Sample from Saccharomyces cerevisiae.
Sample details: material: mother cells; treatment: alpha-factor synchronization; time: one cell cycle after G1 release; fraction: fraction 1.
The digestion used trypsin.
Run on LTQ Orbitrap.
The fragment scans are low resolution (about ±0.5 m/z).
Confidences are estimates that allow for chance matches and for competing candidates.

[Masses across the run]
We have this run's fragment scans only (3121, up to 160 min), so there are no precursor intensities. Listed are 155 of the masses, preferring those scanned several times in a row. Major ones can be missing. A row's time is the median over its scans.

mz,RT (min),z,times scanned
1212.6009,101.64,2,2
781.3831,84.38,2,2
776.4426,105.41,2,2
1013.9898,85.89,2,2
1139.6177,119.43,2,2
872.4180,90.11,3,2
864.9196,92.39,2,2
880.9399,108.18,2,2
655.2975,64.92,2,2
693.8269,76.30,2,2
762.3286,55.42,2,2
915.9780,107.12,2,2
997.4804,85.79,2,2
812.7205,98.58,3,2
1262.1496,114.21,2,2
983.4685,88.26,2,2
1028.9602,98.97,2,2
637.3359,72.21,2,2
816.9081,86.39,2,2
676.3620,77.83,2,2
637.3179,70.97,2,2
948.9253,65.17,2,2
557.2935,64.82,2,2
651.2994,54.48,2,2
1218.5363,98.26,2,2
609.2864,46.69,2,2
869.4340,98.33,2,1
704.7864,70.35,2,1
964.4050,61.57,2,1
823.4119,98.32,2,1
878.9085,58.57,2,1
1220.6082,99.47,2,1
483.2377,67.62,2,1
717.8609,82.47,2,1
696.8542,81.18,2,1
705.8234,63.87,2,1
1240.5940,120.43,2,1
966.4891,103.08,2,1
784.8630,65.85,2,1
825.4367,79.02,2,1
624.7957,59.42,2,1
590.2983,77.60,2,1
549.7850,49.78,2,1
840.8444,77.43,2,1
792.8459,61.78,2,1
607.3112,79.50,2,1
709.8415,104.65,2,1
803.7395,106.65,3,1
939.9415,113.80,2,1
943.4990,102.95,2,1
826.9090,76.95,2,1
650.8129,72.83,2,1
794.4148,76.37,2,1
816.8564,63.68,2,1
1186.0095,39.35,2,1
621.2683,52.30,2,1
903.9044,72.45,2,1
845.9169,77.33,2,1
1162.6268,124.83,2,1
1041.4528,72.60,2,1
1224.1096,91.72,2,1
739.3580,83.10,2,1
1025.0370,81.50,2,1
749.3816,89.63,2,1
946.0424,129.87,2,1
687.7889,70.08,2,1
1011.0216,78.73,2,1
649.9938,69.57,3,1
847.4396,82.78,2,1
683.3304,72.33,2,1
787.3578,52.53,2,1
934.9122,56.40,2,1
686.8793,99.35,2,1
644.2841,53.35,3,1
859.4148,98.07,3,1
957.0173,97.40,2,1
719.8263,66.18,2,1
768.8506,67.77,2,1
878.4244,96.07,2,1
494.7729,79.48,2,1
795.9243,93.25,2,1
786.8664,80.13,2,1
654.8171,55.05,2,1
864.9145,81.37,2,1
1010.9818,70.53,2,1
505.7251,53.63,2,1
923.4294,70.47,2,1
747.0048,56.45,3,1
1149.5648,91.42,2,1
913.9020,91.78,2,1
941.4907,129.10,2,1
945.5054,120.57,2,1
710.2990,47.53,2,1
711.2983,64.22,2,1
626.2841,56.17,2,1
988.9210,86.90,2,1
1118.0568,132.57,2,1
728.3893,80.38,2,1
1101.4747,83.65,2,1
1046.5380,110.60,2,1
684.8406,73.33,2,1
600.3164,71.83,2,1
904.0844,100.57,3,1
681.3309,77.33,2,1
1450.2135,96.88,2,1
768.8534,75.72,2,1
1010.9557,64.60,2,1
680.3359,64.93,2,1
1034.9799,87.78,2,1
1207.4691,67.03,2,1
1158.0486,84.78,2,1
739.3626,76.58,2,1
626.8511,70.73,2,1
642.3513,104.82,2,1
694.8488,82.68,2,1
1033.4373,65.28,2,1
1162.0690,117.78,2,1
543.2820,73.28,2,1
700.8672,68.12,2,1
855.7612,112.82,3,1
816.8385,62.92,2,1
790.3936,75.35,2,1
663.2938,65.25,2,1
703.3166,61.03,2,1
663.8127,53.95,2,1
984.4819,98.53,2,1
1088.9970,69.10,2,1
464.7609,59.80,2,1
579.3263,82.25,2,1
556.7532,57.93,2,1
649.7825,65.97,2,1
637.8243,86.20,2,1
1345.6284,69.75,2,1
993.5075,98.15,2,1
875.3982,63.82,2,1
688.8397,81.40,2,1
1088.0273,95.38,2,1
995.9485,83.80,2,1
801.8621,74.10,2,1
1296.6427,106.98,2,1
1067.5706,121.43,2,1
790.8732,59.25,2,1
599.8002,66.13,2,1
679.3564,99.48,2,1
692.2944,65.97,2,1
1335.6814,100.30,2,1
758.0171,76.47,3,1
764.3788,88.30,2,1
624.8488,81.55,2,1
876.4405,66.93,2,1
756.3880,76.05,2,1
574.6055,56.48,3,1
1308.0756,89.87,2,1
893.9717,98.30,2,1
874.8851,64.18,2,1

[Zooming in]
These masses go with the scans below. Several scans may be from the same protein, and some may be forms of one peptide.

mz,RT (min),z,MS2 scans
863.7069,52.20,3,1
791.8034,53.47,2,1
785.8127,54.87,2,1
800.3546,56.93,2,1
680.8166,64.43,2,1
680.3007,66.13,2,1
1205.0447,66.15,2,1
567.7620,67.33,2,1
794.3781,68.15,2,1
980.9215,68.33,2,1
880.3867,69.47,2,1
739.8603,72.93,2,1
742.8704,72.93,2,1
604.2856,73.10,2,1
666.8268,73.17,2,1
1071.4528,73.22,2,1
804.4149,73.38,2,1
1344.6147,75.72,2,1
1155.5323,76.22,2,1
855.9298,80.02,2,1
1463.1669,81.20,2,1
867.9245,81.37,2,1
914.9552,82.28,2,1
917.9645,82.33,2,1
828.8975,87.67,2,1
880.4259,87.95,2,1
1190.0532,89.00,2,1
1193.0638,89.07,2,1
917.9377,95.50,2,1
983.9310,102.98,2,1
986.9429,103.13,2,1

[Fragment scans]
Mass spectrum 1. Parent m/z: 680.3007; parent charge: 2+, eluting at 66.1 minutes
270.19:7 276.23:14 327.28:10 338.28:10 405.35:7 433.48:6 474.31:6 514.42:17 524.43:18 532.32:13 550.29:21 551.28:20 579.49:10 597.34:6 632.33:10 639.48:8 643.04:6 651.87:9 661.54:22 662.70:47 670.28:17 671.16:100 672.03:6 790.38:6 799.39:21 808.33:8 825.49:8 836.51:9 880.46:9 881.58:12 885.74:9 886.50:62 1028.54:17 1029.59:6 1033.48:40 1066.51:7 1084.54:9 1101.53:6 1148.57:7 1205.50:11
Potential peptides:
1) GPGDFSC(+57.02)DLETR(+6.02), probability 99%
Protein: Probable ATP-dependent permease (ADP1, P25371)
Labelled peaks: 327.28 b4 | 474.31 b5 | 524.43 y4 | 639.48 y5 | 643.04 y11-H2O^2 | 651.87 y11^2 | 671.16 parent-H2O^2 | 799.39 y6 | 808.33 a8 | 836.51 b8 | 886.50 y7 | 1033.48 y8 | 1148.57 y9 | 1205.50 y10

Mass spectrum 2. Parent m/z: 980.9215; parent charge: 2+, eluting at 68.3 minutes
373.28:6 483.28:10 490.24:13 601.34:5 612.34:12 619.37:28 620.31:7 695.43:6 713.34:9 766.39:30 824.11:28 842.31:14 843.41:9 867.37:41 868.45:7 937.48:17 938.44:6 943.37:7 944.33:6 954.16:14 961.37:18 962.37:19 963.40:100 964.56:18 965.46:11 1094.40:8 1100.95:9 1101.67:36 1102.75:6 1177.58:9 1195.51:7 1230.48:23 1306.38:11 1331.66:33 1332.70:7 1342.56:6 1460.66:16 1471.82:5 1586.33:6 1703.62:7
Potential peptides:
1) EQNEETELDTFEDNNK(+6.02), probability 90%
Protein: Pescadillo homolog (NOP7, P53261)
Labelled peaks: 483.28 b4-H2O | 612.34 b5-H2O | 713.34 b6-H2O | 842.31 b7-H2O | 1101.67 y9 | 1102.75 y9 iso1 | 1230.48 y10 | 1331.66 y11 | 1332.70 y11 iso1 | 1460.66 y12 | 1703.62 y14

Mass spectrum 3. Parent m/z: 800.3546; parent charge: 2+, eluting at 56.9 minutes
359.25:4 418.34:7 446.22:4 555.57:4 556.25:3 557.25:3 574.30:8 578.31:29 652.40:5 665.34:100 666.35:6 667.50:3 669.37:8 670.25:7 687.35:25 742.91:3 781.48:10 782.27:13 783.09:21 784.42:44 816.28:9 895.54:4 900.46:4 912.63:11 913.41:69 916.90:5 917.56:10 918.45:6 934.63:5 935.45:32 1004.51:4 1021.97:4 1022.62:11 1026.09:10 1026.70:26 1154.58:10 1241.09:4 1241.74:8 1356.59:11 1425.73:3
Potential peptides:
1) DQDSQIELSC(+57.02)NER(+6.02), probability 99%
Protein: Signal recognition particle subunit SRP72 (SRP72, P38688)
Labelled peaks: 359.25 b3 | 418.34 a4 | 446.22 b4 | 556.25 b5-H2O | 574.30 b5 | 669.37 b6-H2O | 687.35 b6 | 742.91 y12^2 | 784.42 y6 | 816.28 b7 | 895.54 y7-H2O | 912.63 b8-NH3 | 913.41 y7 | 1026.70 y8 | 1154.58 y9 | 1241.74 y10 | 1356.59 y11

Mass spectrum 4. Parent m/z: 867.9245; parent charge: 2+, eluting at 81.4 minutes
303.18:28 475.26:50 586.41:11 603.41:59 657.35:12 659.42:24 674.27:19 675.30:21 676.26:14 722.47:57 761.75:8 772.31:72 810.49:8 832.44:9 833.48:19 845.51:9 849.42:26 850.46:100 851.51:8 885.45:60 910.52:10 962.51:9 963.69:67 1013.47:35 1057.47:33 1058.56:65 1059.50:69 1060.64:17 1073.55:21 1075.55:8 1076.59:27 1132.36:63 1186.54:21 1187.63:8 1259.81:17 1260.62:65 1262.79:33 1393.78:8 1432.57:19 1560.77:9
Potential peptides:
1) DPEMGEIIQLQGDQR(+6.02), probability 99%
Protein: Eukaryotic translation initiation factor eIF-1 (SUI1, P32911)
Labelled peaks: 603.41 y10^2 | 659.42 b6 | 722.47 y6 | 761.75 y13^2 | 772.31 b7 | 810.49 y14^2 | 832.44 y7-H2O | 833.48 y7-NH3 | 850.46 y7 | 851.51 y7 iso1 | 885.45 b8 | 963.69 y8 | 1013.47 b9 | 1076.59 y9 | 1262.79 y11 | 1393.78 y12

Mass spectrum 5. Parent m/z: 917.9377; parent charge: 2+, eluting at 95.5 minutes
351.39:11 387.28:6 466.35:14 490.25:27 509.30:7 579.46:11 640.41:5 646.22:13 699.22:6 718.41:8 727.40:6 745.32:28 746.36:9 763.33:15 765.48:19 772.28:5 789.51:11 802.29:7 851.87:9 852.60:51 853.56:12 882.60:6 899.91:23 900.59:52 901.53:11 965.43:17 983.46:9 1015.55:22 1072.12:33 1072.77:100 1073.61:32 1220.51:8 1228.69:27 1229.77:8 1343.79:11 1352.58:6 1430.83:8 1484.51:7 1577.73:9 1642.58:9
Potential peptides:
1) EQFSDGVGYSWIDGLR(+6.02), probability 99%
Protein: Asparagine synthetase [glutamine-hydrolyzing] 2 (ASN2, P49090)
Labelled peaks: 351.39 y3 | 387.28 b3-H2O | 466.35 y4 | 579.46 y5 | 646.22 b6-H2O | 745.32 b7-H2O | 763.33 b7 | 765.48 y6 | 789.51 y14^2 | 802.29 b8-H2O | 852.60 y7 | 853.56 y7 iso1 | 965.43 b9-H2O | 983.46 b9 | 1015.55 y8 | 1072.77 y9 | 1073.61 y9 iso1 | 1228.69 y11 | 1229.77 y11 iso1 | 1343.79 y12 | 1352.58 b12-NH3 | 1430.83 y13 | 1484.51 b13 | 1577.73 y14

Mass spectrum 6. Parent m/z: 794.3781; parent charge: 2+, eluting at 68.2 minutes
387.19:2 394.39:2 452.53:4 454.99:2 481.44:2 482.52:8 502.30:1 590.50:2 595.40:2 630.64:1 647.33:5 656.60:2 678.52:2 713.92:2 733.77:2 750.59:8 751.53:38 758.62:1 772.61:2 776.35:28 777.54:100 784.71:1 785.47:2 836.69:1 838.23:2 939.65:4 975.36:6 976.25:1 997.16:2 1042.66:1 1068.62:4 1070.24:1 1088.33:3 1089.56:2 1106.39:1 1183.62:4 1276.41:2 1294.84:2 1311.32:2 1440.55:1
Potential peptides:
1) EFQDETNEISLEK(+6.02), probability 99%
Protein: Protein TBF1 (TBF1, Q02457)
Labelled peaks: 387.19 b3-H2O | 482.52 y4 | 595.40 y5 | 656.60 y11^2 | 750.59 b6 | 785.47 parent-H2O^2 | 939.65 y8 | 975.36 b8-H2O | 976.25 b8-H2O iso1 | 1068.62 y9 | 1088.33 b9-H2O | 1183.62 y10 | 1294.84 y11-NH3

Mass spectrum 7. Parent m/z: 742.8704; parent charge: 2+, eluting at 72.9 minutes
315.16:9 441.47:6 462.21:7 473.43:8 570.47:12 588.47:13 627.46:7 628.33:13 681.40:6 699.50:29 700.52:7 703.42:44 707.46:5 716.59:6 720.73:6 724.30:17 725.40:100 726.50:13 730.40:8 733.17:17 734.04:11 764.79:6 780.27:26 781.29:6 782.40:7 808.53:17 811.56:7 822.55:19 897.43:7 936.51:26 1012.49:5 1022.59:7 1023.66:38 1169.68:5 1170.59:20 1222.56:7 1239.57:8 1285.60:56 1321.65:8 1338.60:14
Potential peptides:
1) AQDFSNLDDNIVK(+6.02), probability 99%
Protein: Nucleoporin NIC96 (NIC96, P34077)
Labelled peaks: 315.16 b3 | 462.21 b4 | 707.46 y12^2 | 822.55 y7 | 936.51 y8 | 1023.66 y9 | 1170.59 y10 | 1285.60 y11

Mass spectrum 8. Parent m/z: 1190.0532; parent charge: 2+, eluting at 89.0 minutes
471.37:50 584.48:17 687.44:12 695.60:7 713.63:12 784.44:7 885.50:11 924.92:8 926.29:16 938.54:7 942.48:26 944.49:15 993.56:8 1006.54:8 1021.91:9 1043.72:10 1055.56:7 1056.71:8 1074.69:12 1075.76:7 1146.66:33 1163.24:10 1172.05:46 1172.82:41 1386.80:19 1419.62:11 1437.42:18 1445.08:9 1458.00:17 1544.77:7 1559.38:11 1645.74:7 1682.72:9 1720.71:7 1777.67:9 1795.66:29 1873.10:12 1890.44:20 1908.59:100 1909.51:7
Potential peptides:
1) VMDWDSTSADDTIGTAEIPLNK, probability 99%
Protein: Tricalbin-1 (TCB1, Q12466)
Labelled peaks: 471.37 y4 | 584.48 y5 | 695.60 y6-H2O | 713.63 y6 | 784.44 y7 | 885.50 y8 | 924.92 y18^2 | 942.48 y9 | 993.56 b9 | 1055.56 y10 | 1386.80 y13 | 1419.62 b13-H2O | 1437.42 b13 | 1458.00 y14 | 1544.77 y15 | 1645.74 y16 | 1777.67 b17-H2O | 1795.66 b17 | 1908.59 b18 | 1909.51 b18 iso1

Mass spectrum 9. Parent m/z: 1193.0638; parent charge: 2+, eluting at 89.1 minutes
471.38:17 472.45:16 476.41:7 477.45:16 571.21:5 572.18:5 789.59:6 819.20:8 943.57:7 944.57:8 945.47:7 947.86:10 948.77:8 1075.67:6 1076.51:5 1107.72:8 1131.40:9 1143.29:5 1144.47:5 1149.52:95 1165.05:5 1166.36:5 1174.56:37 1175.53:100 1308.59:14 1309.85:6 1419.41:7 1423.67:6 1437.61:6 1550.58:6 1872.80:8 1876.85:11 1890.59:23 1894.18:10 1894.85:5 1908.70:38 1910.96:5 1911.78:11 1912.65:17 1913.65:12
Relative to scan 8, this peptide measures about 6.02 Da heavier. Recurring here: scan 8's b13 and b18. Shifted by that mass: that scan's y4 to 477.45.
Potential peptides:
1) VMDWDSTSADDTIGTAEIPLNK(+6.02), probability 60%
Protein: Tricalbin-1 (TCB1, Q12466), if the peptide is right
Labelled peaks: 477.45 y4 | 1437.61 b13 | 1908.70 b18

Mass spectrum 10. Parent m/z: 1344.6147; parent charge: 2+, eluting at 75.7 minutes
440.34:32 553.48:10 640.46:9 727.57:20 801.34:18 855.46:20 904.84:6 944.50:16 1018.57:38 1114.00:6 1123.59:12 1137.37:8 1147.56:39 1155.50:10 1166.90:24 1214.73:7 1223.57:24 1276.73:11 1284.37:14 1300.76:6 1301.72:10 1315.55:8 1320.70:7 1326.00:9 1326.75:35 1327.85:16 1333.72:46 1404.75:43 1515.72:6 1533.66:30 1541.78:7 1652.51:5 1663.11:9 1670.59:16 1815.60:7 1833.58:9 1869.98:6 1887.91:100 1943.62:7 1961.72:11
Potential peptides:
1) EILSNEDPQEEAGEEYQSSLPAPR, probability 99%
Protein: Histone acetyltransferase type B subunit 2 (HAT2, P39984)
Labelled peaks: 440.34 y4 | 553.48 y5 | 640.46 y6 | 727.57 y7 | 801.34 b7 | 855.46 y8 | 944.50 y17^2 | 1018.57 y9 | 1123.59 y20^2 | 1137.37 b10-H2O | 1147.56 y10 | 1155.50 b10 | 1166.90 y21^2 | 1214.73 y22-H2O^2 | 1223.57 y22^2 | 1276.73 y11 | 1284.37 b11 | 1315.55 y12-H2O | 1333.72 y12 | 1404.75 y13 | 1515.72 y14-H2O | 1533.66 y14 | 1541.78 b14 | 1652.51 b15-H2O | 1670.59 b15 | 1815.60 b16-H2O | 1833.58 b16 | 1869.98 y17-H2O | 1887.91 y17 | 1943.62 b17-H2O | 1961.72 b17

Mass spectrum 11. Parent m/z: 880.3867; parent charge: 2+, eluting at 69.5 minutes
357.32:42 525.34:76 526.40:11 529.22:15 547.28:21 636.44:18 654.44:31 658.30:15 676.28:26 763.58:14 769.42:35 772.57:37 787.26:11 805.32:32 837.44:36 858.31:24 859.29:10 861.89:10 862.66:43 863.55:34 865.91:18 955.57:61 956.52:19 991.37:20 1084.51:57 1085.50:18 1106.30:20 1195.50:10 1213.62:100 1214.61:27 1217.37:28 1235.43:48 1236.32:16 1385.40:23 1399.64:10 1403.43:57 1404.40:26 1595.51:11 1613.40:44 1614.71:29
Potential peptides:
1) DTSGWEEADDEPAPIK, probability 99%
Protein: Coronin-like protein (CRN1, Q06440)
Labelled peaks: 357.32 y3 | 525.34 y5 | 526.40 y5 iso1 | 529.22 b5-H2O | 547.28 b5 | 636.44 y6-H2O | 654.44 y6 | 658.30 b6-H2O | 676.28 b6 | 763.58 y14-H2O^2 | 769.42 y7 | 772.57 y14^2 | 787.26 b7-H2O | 805.32 b7 | 858.31 b8-H2O | 859.29 b8-H2O iso1 | 955.57 y9 | 956.52 y9 iso1 | 991.37 b9 | 1084.51 y10 | 1085.50 y10 iso1 | 1106.30 b10 | 1195.50 y11-H2O | 1213.62 y11 | 1214.61 y11 iso1 | 1217.37 b11-H2O | 1235.43 b11 | 1236.32 b11 iso1 | 1399.64 y12 | 1403.43 b13 | 1404.40 b13 iso1

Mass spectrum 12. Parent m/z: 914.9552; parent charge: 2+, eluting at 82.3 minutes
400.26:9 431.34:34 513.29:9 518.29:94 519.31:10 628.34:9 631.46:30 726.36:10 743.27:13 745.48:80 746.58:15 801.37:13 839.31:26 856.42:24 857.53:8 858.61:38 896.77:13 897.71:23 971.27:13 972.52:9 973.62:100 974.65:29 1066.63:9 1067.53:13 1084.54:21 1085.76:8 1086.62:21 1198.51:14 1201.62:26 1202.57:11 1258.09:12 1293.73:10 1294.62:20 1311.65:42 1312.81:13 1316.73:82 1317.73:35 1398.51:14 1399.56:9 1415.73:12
Potential peptides:
1) IDANVDDIDLNISGAQR, probability 99%
Protein: Integral membrane protein SED5 (SED5, Q01590)
Labelled peaks: 431.34 y4 | 513.29 b5 | 518.29 y5 | 519.31 y5 iso1 | 628.34 b6 | 631.46 y6 | 726.36 b7-NH3 | 743.27 b7 | 745.48 y7 | 746.58 y7 iso1 | 839.31 b8-NH3 | 856.42 b8 | 857.53 b8 iso1 | 858.61 y8 | 971.27 b9 | 973.62 y9 | 974.65 y9 iso1 | 1066.63 b10-H2O | 1067.53 b10-NH3 | 1084.54 b10 | 1086.62 y10 | 1198.51 b11 | 1201.62 y11 | 1202.57 y11 iso1 | 1293.73 b12-H2O | 1294.62 b12-NH3 | 1311.65 b12 | 1312.81 b12 iso1 | 1316.73 y12 | 1317.73 y12 iso1 | 1415.73 y13

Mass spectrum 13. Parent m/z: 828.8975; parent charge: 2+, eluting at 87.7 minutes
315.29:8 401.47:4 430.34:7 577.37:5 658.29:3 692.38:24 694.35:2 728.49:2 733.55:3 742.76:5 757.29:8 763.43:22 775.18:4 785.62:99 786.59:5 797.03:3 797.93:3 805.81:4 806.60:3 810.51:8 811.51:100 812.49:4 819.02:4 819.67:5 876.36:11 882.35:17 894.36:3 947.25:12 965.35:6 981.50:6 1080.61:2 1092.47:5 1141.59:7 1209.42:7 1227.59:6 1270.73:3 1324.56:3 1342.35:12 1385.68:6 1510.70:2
Potential peptides:
1) ATVDEC(+57.02)VLADFDPAK(+6.02), probability 90%
Protein: Mitochondrial protein import protein MAS5 (YDJ1, P25491)
Labelled peaks: 658.29 b6-H2O | 742.76 y13^2 | 757.29 b7-H2O | 775.18 b7 | 882.35 y8 | 981.50 y9 | 1141.59 y10 | 1270.73 y11 | 1385.68 y12

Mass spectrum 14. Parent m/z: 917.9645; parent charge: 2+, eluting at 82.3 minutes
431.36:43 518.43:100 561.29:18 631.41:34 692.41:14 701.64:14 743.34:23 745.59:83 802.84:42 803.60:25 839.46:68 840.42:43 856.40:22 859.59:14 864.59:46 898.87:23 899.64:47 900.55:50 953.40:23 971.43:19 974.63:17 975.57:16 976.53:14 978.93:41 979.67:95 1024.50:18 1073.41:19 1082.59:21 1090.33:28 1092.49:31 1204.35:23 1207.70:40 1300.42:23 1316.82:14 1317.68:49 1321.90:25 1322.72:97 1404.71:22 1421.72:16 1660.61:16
Compared with scan 12, this peptide measures about 6.02 Da heavier. The peaks in common include that scan's b7, b8 and b9. Moved by the same mass: that scan's y8 to 864.59, y9 to 979.67, y10 to 1092.49, y11 to 1207.70, y12 to 1322.72.
Potential peptides:
1) IDANVDDIDLNISGAQR(+6.02), probability 90%
Protein: Integral membrane protein SED5 (SED5, Q01590)
Labelled peaks: 743.34 b7 | 839.46 b8-NH3 | 840.42 b8-NH3 iso1 | 856.40 b8 | 864.59 y8 | 953.40 b9-H2O | 971.43 b9 | 979.67 y9 | 1092.49 y10 | 1207.70 y11 | 1322.72 y12 | 1404.71 y13-NH3 | 1421.72 y13

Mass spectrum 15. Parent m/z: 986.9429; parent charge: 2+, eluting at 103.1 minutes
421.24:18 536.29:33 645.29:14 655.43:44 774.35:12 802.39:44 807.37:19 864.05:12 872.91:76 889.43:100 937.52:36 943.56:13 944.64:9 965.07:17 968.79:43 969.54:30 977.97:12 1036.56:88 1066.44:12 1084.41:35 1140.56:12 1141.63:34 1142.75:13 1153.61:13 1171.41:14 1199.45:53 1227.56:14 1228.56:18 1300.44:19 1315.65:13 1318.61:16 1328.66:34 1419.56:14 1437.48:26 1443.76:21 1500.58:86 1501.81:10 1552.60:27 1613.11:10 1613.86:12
Potential peptides:
1) VEMIGDEYFSFLDNC(+57.02)K(+6.02), probability 99%
Protein: T-complex protein 1 subunit gamma (CCT3, P39077)
Labelled peaks: 645.29 b6 | 655.43 y5 | 774.35 b7 | 802.39 y6 | 807.37 y13^2 | 864.05 y14-H2O^2 | 872.91 y14^2 | 889.43 y7 | 937.52 b8 or y15^2 | 977.97 parent-H2O^2 | 1036.56 y8 | 1066.44 b9-H2O | 1084.41 b9 | 1153.61 b10-H2O | 1171.41 b10 | 1199.45 y9 | 1300.44 b11-H2O | 1318.61 b11 | 1328.66 y10 | 1443.76 y11 | 1500.58 y12 | 1613.86 y13

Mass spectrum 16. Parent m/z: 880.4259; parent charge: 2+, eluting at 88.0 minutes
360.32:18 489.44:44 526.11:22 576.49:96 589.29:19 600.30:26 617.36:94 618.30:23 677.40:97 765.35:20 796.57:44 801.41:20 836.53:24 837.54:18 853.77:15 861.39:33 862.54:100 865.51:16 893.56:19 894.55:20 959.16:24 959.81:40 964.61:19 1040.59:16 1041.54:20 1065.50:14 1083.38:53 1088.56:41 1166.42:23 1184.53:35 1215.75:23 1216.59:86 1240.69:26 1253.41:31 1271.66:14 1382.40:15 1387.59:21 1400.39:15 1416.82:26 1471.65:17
Potential peptides:
1) DDISIQEYLTSEANR(+6.02), probability 90%
Protein: Acetyl-CoA carboxylase (ACC1, Q00955)
Labelled peaks: 526.11 b5-H2O | 765.35 y13^2 | 796.57 y7 | 801.41 b7 | 959.81 y8 | 964.61 b8 | 1088.56 y9 | 1216.59 y10 | 1416.82 y12

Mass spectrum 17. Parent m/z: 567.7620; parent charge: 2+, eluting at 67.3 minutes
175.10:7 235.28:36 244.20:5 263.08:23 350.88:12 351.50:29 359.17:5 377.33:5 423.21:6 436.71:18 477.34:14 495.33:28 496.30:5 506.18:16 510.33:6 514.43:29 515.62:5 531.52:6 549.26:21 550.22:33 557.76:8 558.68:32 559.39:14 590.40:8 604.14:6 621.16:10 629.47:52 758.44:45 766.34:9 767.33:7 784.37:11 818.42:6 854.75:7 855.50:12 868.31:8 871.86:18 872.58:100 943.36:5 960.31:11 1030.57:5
Potential peptides:
1) DFNEDYGLR(+6.02), probability 99%
Protein: ADP-ribosylation factor guanine nucleotide-exchange factor SEC7 (SEC7, P11075)
Labelled peaks: 235.28 a2 | 263.08 b2 | 351.50 y3 | 359.17 b3-H2O | 377.33 b3 | 436.71 y7^2 | 506.18 b4 | 510.33 y8^2 | 514.43 y4 | 515.62 y4 iso1 | 558.68 parent-H2O^2 | 604.14 b5-NH3 | 621.16 b5 | 629.47 y5 | 758.44 y6 | 766.34 b6-H2O | 784.37 b6 | 855.50 y7-NH3 | 872.58 y7

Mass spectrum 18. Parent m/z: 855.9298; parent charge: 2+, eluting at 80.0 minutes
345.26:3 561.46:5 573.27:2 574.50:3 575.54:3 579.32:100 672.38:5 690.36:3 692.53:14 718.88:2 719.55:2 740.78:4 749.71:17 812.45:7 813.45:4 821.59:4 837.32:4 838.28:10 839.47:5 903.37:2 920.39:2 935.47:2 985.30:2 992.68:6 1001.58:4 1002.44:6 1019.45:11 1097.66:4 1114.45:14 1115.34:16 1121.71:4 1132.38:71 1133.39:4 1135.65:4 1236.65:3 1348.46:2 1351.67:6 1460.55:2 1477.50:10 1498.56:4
Potential peptides:
1) VIFDDEGNEIPLESK(+6.02), probability 99%
Protein: Ribosomal RNA-processing protein 14 (RRP14, P36080)
Labelled peaks: 573.27 b5-NH3 | 579.32 y5 | 692.53 y6 | 719.55 b6 | 749.71 y13^2 | 821.59 y7 | 935.47 y8 | 992.68 y9 | 1001.58 b9-H2O | 1002.44 b9-NH3 | 1019.45 b9 | 1114.45 b10-H2O | 1115.34 b10-NH3 | 1121.71 y10 | 1132.38 b10 | 1133.39 b10 iso1 | 1236.65 y11 | 1351.67 y12 | 1498.56 y13

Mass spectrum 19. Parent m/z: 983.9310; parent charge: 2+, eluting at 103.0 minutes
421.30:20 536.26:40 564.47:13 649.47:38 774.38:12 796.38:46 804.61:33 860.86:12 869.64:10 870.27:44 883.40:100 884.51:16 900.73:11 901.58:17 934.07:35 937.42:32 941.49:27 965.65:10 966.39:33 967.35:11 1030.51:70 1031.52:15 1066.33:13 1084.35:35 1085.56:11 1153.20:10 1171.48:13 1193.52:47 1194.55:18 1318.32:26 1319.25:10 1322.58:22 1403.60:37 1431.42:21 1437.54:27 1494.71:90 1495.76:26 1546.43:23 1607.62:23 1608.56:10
Relative to scan 15, this peptide measures about 6.02 Da lighter. Recurring here: scan 15's b7, b9 and b10. Shifted by that mass: that scan's y5 to 649.47, y6 to 796.38, y7 to 883.40, y8 to 1030.51, y9 to 1193.52.
Potential peptides:
1) VEMIGDEYFSFLDNC(+57.02)K, probability 99%
Protein: T-complex protein 1 subunit gamma (CCT3, P39077)
Labelled peaks: 421.30 y3 | 536.26 y4 | 649.47 y5 | 774.38 b7 | 796.38 y6 | 804.61 y13^2 | 860.86 y14-H2O^2 | 870.27 y14^2 | 883.40 y7 | 884.51 y7 iso1 | 937.42 b8 | 1030.51 y8 | 1031.52 y8 iso1 | 1066.33 b9-H2O | 1084.35 b9 | 1171.48 b10 | 1193.52 y9 | 1194.55 y9 iso1 | 1322.58 y10 | 1431.42 b12 | 1437.54 y11 | 1494.71 y12 | 1495.76 y12 iso1 | 1607.62 y13 | 1608.56 y13 iso1

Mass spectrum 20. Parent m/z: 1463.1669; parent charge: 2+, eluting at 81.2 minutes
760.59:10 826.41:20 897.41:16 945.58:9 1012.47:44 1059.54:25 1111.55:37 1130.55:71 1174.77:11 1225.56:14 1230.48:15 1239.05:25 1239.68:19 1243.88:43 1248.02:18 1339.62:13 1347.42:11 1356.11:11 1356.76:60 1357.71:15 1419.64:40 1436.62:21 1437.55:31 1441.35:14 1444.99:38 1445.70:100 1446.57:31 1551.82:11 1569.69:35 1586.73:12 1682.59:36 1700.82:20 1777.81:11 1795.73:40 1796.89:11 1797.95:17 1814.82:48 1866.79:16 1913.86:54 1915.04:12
Potential peptides:
1) TLTDEHEADVNNDDIIANNAVEEIDR, probability 99%
Protein: Protein ERP2 (ERP2, P39704)
Labelled peaks: 760.59 y6 | 826.41 b7 | 897.41 b8 | 945.58 y8 | 1012.47 b9 | 1059.54 y9 | 1111.55 b10 | 1130.55 y10 | 1174.77 y21-H2O^2 | 1225.56 b11 | 1239.05 y22-H2O^2 | 1248.02 y22^2 | 1339.62 b12 | 1356.11 y24^2 | 1356.76 y12 | 1357.71 y12 iso1 | 1436.62 b13-H2O | 1437.55 b13-NH3 | 1569.69 b14 | 1586.73 y14 | 1682.59 b15 | 1700.82 y15 | 1777.81 b16-H2O | 1795.73 b16 | 1814.82 y16 | 1866.79 b17 | 1913.86 y17 | 1915.04 y17 iso1

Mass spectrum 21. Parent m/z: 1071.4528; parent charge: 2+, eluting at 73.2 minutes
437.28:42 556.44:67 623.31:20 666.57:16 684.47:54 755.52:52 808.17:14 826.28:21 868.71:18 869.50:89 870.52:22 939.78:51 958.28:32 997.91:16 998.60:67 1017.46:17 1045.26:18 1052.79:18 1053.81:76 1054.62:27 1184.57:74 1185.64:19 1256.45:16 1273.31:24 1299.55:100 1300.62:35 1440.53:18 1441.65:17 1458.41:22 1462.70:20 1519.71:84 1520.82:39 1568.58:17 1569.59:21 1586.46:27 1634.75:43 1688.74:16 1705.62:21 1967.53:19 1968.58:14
Potential peptides:
1) YTNEDGYDDAENAQLFDR(+6.02), probability 99%
Protein: Regulatory protein ADR1 (ADR1, P07248)
Labelled peaks: 556.44 y4 | 623.31 b5 | 684.47 y5 | 755.52 y6 | 826.28 b7-NH3 | 869.50 y7 | 870.52 y7 iso1 | 939.78 y16^2 | 958.28 b8 | 998.60 y8 | 1184.57 y10 | 1185.64 y10 iso1 | 1256.45 b11-NH3 | 1273.31 b11 | 1299.55 y11 | 1300.62 y11 iso1 | 1440.53 b13-H2O | 1441.65 b13-H2O iso1 | 1458.41 b13 | 1462.70 y12 | 1519.71 y13 | 1520.82 y13 iso1 | 1568.58 b14-H2O | 1569.59 b14-NH3 | 1586.46 b14 | 1634.75 y14

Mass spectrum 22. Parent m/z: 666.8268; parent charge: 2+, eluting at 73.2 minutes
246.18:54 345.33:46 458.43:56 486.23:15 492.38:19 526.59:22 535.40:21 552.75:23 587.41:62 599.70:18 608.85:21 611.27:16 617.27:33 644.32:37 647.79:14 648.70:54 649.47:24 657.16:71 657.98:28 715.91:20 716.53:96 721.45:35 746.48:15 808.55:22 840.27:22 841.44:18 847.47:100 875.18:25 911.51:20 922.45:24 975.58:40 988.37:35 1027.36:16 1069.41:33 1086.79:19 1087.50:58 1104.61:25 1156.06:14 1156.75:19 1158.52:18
Potential peptides:
1) LDEQMEELVAR, probability 99%
Protein: Acetyl-CoA carboxylase (ACC1, Q00955)
Labelled peaks: 246.18 y2 | 345.33 y3 | 458.43 y4 | 486.23 b4 | 552.75 y9^2 | 587.41 y5 | 617.27 b5 | 716.53 y6 | 746.48 b6 | 847.47 y7 | 975.58 y8 | 988.37 b8 | 1087.50 b9 | 1104.61 y9 | 1158.52 b10

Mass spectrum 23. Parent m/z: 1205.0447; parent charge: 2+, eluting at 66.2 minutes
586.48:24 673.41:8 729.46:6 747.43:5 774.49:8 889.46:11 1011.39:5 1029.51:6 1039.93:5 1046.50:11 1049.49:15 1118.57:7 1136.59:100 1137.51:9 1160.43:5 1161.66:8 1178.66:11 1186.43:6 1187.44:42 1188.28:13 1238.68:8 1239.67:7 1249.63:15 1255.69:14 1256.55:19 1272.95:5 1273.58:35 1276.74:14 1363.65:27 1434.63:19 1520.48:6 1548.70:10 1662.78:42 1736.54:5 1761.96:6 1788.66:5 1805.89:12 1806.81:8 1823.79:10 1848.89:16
Potential peptides:
1) DTNTESVNNANISC(+57.02)DTSPLQTK, probability 99%
Protein: tRNA (guanosine(18)-2'-O)-methyltransferase (TRM3, Q07527)
Labelled peaks: 586.48 y5 | 673.41 y6 | 729.46 b7-H2O | 747.43 b7 | 774.49 y7 | 889.46 y8 | 1029.51 b10-NH3 | 1039.93 y19^2 | 1046.50 b10 | 1049.49 y9 | 1118.57 y10-H2O | 1136.59 y10 | 1137.51 y10 iso1 | 1160.43 b11 | 1249.63 y11 | 1255.69 b12-H2O | 1256.55 b12-NH3 | 1273.58 b12 | 1363.65 y12 | 1434.63 y13 | 1548.70 y14 | 1662.78 y15 | 1761.96 y16 | 1805.89 b17-H2O | 1806.81 b17-H2O iso1 | 1823.79 b17 | 1848.89 y17

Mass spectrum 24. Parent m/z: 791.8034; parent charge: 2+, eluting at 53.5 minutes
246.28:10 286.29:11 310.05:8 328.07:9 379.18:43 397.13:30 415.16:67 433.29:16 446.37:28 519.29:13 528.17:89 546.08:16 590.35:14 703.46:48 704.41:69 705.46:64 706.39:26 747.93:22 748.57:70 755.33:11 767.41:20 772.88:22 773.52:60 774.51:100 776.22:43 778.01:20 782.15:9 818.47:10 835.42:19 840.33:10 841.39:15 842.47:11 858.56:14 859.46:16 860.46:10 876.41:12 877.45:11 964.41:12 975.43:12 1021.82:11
Potential peptides:
1) EENDMENMADEQK, probability 90%
Protein: Actin-related protein 7 (ARP7, Q12406)
Labelled peaks: 519.29 y4 | 590.35 y5 | 835.42 y7 | 964.41 y8 | 975.43 b8-H2O

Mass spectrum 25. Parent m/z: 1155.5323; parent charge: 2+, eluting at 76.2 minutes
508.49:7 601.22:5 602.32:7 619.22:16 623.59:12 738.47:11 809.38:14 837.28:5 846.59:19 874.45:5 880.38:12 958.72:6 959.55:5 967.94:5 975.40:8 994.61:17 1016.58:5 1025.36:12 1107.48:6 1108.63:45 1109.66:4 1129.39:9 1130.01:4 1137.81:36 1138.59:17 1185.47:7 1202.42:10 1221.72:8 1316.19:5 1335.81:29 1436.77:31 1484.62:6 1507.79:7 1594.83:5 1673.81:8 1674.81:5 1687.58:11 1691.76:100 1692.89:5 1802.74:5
Potential peptides:
1) MEDNEPSATNINNAADDTILR(+6.02), probability 99%
Protein: Tyrosine-protein phosphatase CDC14 (CDC14, Q00684)
Labelled peaks: 508.49 y4 | 601.22 b5-H2O | 619.22 b5 | 623.59 y5 | 738.47 y6 | 809.38 y7 | 846.59 y16^2 | 874.45 b8 | 880.38 y8 | 967.94 y18^2 | 975.40 b9 | 994.61 y9 | 1016.58 y19-H2O^2 | 1025.36 y19^2 | 1108.63 y10 | 1109.66 y10 iso1 | 1185.47 b11-NH3 | 1202.42 b11 | 1221.72 y11 | 1335.81 y12 | 1436.77 y13 | 1484.62 b14-NH3 | 1507.79 y14 | 1594.83 y15 | 1673.81 y16-H2O | 1687.58 b16 | 1691.76 y16 | 1692.89 y16 iso1 | 1802.74 b17

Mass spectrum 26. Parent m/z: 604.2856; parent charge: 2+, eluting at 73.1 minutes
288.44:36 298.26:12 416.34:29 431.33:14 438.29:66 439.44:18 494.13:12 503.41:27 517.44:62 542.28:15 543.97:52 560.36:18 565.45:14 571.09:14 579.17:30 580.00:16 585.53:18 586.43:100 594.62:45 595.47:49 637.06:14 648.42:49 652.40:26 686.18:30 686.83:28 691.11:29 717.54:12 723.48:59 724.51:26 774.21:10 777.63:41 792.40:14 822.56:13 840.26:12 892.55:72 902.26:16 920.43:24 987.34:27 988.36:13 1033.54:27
Potential peptides:
1) DSLDEMTQLR, probability 99%
Protein: Intracellular protein transport protein USO1 (USO1, P25386)
Labelled peaks: 288.44 y2 | 298.26 b3-H2O | 416.34 y3 | 431.33 b4 | 503.41 y8^2 | 517.44 y4 | 542.28 b5-H2O | 560.36 b5 | 595.47 parent-H2O^2 | 648.42 y5 | 777.63 y6 | 792.40 b7 | 892.55 y7 | 920.43 b8 | 1033.54 b9

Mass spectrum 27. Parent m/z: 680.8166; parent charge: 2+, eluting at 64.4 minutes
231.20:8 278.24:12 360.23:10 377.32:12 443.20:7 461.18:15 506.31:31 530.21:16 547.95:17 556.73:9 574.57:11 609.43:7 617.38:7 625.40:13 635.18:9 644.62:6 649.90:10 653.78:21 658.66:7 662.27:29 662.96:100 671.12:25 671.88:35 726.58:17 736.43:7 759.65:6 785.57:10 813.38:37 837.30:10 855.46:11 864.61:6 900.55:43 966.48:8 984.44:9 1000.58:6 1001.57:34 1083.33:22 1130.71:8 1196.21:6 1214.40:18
Potential peptides:
1) DDETSSTLEVMK(+6.02), probability 99%
Protein: Ribosomal RNA-processing protein 14 (RRP14, P36080)
Labelled peaks: 231.20 b2 | 360.23 b3 | 443.20 b4-H2O | 461.18 b4 | 530.21 b5-H2O | 547.95 b5 | 617.38 b6-H2O | 625.40 y5 | 635.18 b6 | 671.88 parent-H2O^2 | 726.58 y6 | 736.43 b7 | 813.38 y7 | 900.55 y8 | 984.44 y9-NH3 | 1001.57 y9 | 1130.71 y10

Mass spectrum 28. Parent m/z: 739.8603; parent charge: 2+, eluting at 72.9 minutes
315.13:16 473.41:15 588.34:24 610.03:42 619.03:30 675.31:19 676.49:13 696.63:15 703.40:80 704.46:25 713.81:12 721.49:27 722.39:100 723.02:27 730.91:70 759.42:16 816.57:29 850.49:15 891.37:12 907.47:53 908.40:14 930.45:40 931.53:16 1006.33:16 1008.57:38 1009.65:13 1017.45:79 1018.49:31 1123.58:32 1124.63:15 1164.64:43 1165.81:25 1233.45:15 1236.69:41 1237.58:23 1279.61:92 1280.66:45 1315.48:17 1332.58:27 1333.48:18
Against scan 7, this peptide measures about 6.02 Da lighter. Shared peaks include scan 7's b3. Shifted by that mass: that scan's y7 to 816.57, y8 to 930.45, y9 to 1017.45, y10 to 1164.64, y11 to 1279.61.
Potential peptides:
1) AQDFSNLDDNIVK, probability 99%
Protein: Nucleoporin NIC96 (NIC96, P34077)
Labelled peaks: 315.13 b3 | 473.41 y4 | 588.34 y5 | 703.40 y6 | 730.91 parent-H2O^2 | 759.42 b7-NH3 | 816.57 y7 | 891.37 b8 | 930.45 y8 | 931.53 y8 iso1 | 1006.33 b9 | 1017.45 y9 | 1018.49 y9 iso1 | 1164.64 y10 | 1165.81 y10 iso1 | 1233.45 b11 | 1279.61 y11 | 1280.66 y11 iso1 | 1315.48 b12-NH3 | 1332.58 b12 | 1333.48 b12 iso1

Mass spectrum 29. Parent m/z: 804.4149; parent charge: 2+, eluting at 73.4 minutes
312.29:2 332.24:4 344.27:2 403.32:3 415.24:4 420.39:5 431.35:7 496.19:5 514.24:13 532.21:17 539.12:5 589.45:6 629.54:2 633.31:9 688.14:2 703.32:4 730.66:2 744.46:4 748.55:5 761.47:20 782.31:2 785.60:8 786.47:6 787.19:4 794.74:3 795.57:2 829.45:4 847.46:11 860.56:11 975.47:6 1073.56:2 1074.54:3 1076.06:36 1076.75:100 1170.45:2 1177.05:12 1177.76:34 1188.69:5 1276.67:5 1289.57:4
Potential peptides:
1) SDEVTPLVQNVTGDK(+6.02), probability 75%
Protein: Threonine synthase (THR4, P16120), if the peptide is right
Labelled peaks: 332.24 b3 | 403.32 a4 | 431.35 b4 | 514.24 b5-H2O | 532.21 b5 | 539.12 y10^2 | 589.45 y11^2 | 629.54 b6 | 1076.75 y10 | 1177.76 y11 | 1276.67 y12

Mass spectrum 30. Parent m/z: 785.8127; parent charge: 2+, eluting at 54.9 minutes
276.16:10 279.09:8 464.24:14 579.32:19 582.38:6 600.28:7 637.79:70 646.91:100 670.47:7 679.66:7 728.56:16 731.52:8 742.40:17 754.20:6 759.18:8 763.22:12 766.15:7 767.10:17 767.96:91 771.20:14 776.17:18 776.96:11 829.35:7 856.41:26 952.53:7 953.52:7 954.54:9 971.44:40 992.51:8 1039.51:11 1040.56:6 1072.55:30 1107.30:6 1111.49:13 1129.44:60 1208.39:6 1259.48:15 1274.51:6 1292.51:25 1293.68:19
Potential peptides:
1) YDYGTDNYDTSEK, probability 99%
Protein: Polyphosphatidylinositol phosphatase INP52 (INP52, P50942)
Labelled peaks: 276.16 y2 | 279.09 b2 | 464.24 y4 | 579.32 y5 | 582.38 b5-H2O | 600.28 b5 | 637.79 y11-H2O^2 | 646.91 y11^2 | 742.40 y6 | 829.35 b7 | 856.41 y7 | 971.44 y8 | 992.51 b8 | 1072.55 y9 | 1107.30 b9 | 1111.49 y10-H2O | 1129.44 y10 | 1208.39 b10 | 1274.51 y11-H2O | 1292.51 y11 | 1293.68 y11 iso1

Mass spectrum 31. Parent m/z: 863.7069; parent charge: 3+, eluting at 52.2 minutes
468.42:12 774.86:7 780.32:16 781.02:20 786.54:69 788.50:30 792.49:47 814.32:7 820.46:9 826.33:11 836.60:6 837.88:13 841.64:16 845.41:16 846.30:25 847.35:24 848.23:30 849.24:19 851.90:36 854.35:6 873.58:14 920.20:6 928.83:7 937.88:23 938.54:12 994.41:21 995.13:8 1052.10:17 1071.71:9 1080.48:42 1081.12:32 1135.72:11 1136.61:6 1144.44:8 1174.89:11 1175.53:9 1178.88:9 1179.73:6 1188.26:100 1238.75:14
Potential peptides:
1) ITSQGDLEADGSSDEETEQEPHSK, probability 99%
Protein: Vacuolar transporter chaperone complex subunit 2 (VTC2, P43585)
Labelled peaks: 468.42 y4 | 780.32 y14^2 | 792.49 y22^3 | 826.33 b8-H2O or y23^3 | 837.88 y15^2 | 854.35 y7 | 873.58 y16^2 | 928.83 y17-H2O^2 | 937.88 y17^2 | 994.41 y18^2 | 1052.10 y19^2 | 1080.48 y20^2 | 1135.72 y21-H2O^2 | 1144.44 y21^2 | 1178.88 b22^2 or y22-H2O^2 | 1188.26 y22^2 | 1238.75 y23^2

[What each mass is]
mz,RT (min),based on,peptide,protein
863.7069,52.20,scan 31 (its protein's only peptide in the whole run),ITSQGDLEADGSSDEETEQEPHSK,VTC2 (rests on one peptide)
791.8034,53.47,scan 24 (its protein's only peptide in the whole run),EENDMENMADEQK,ARP7 (rests on one peptide)
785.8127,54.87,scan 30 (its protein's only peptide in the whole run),YDYGTDNYDTSEK,INP52 (rests on one peptide)
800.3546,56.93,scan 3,DQDSQIELSC(+57.02)NER(+6.02),SRP72
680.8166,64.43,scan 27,DDETSSTLEVMK(+6.02),RRP14
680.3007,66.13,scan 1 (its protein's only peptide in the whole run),GPGDFSC(+57.02)DLETR(+6.02),ADP1 (rests on one peptide)
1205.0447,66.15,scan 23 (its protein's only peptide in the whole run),DTNTESVNNANISC(+57.02)DTSPLQTK,TRM3 (rests on one peptide)
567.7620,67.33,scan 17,DFNEDYGLR(+6.02),SEC7
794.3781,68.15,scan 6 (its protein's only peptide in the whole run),EFQDETNEISLEK(+6.02),TBF1 (rests on one peptide)
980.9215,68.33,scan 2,EQNEETELDTFEDNNK(+6.02),NOP7
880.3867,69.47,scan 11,DTSGWEEADDEPAPIK,CRN1
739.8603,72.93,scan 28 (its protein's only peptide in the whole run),AQDFSNLDDNIVK,NIC96 (rests on one peptide)
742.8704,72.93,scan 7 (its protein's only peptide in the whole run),AQDFSNLDDNIVK(+6.02),NIC96 (rests on one peptide)
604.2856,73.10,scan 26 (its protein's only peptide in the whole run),DSLDEMTQLR,USO1 (rests on one peptide)
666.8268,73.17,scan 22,LDEQMEELVAR,ACC1
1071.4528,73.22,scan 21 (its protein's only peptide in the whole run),YTNEDGYDDAENAQLFDR(+6.02),ADR1 (rests on one peptide)
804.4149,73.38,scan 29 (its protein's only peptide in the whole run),SDEVTPLVQNVTGDK(+6.02) (uncertain),"THR4, if the peptide is right (rests on one peptide)"
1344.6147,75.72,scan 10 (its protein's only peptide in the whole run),EILSNEDPQEEAGEEYQSSLPAPR,HAT2 (rests on one peptide)
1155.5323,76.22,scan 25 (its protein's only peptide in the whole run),MEDNEPSATNINNAADDTILR(+6.02),CDC14 (rests on one peptide)
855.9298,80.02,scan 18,VIFDDEGNEIPLESK(+6.02),RRP14
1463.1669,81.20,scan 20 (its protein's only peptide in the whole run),TLTDEHEADVNNDDIIANNAVEEIDR,ERP2 (rests on one peptide)
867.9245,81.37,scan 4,DPEMGEIIQLQGDQR(+6.02),SUI1
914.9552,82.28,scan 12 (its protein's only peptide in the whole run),IDANVDDIDLNISGAQR,SED5 (rests on one peptide)
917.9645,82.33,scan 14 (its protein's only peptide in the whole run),IDANVDDIDLNISGAQR(+6.02),SED5 (rests on one peptide)
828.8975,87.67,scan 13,ATVDEC(+57.02)VLADFDPAK(+6.02),YDJ1
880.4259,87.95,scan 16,DDISIQEYLTSEANR(+6.02),ACC1
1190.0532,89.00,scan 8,VMDWDSTSADDTIGTAEIPLNK,TCB1
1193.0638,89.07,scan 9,VMDWDSTSADDTIGTAEIPLNK(+6.02) (uncertain),"TCB1, if the peptide is right"
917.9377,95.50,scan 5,EQFSDGVGYSWIDGLR(+6.02),ASN2
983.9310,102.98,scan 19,VEMIGDEYFSFLDNC(+57.02)K,CCT3
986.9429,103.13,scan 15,VEMIGDEYFSFLDNC(+57.02)K(+6.02),CCT3

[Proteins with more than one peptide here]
- Scans 16 and 22: 2 peptides of Acetyl-CoA carboxylase (ACC1, Q00955). These scans cover residues 858-868 and 1349-1363 of its 2233 residues.
- Scans 18 and 27: 2 peptides of Ribosomal RNA-processing protein 14 (RRP14, P36080). These scans cover residues 61-72 and 133-147 of its 434 residues.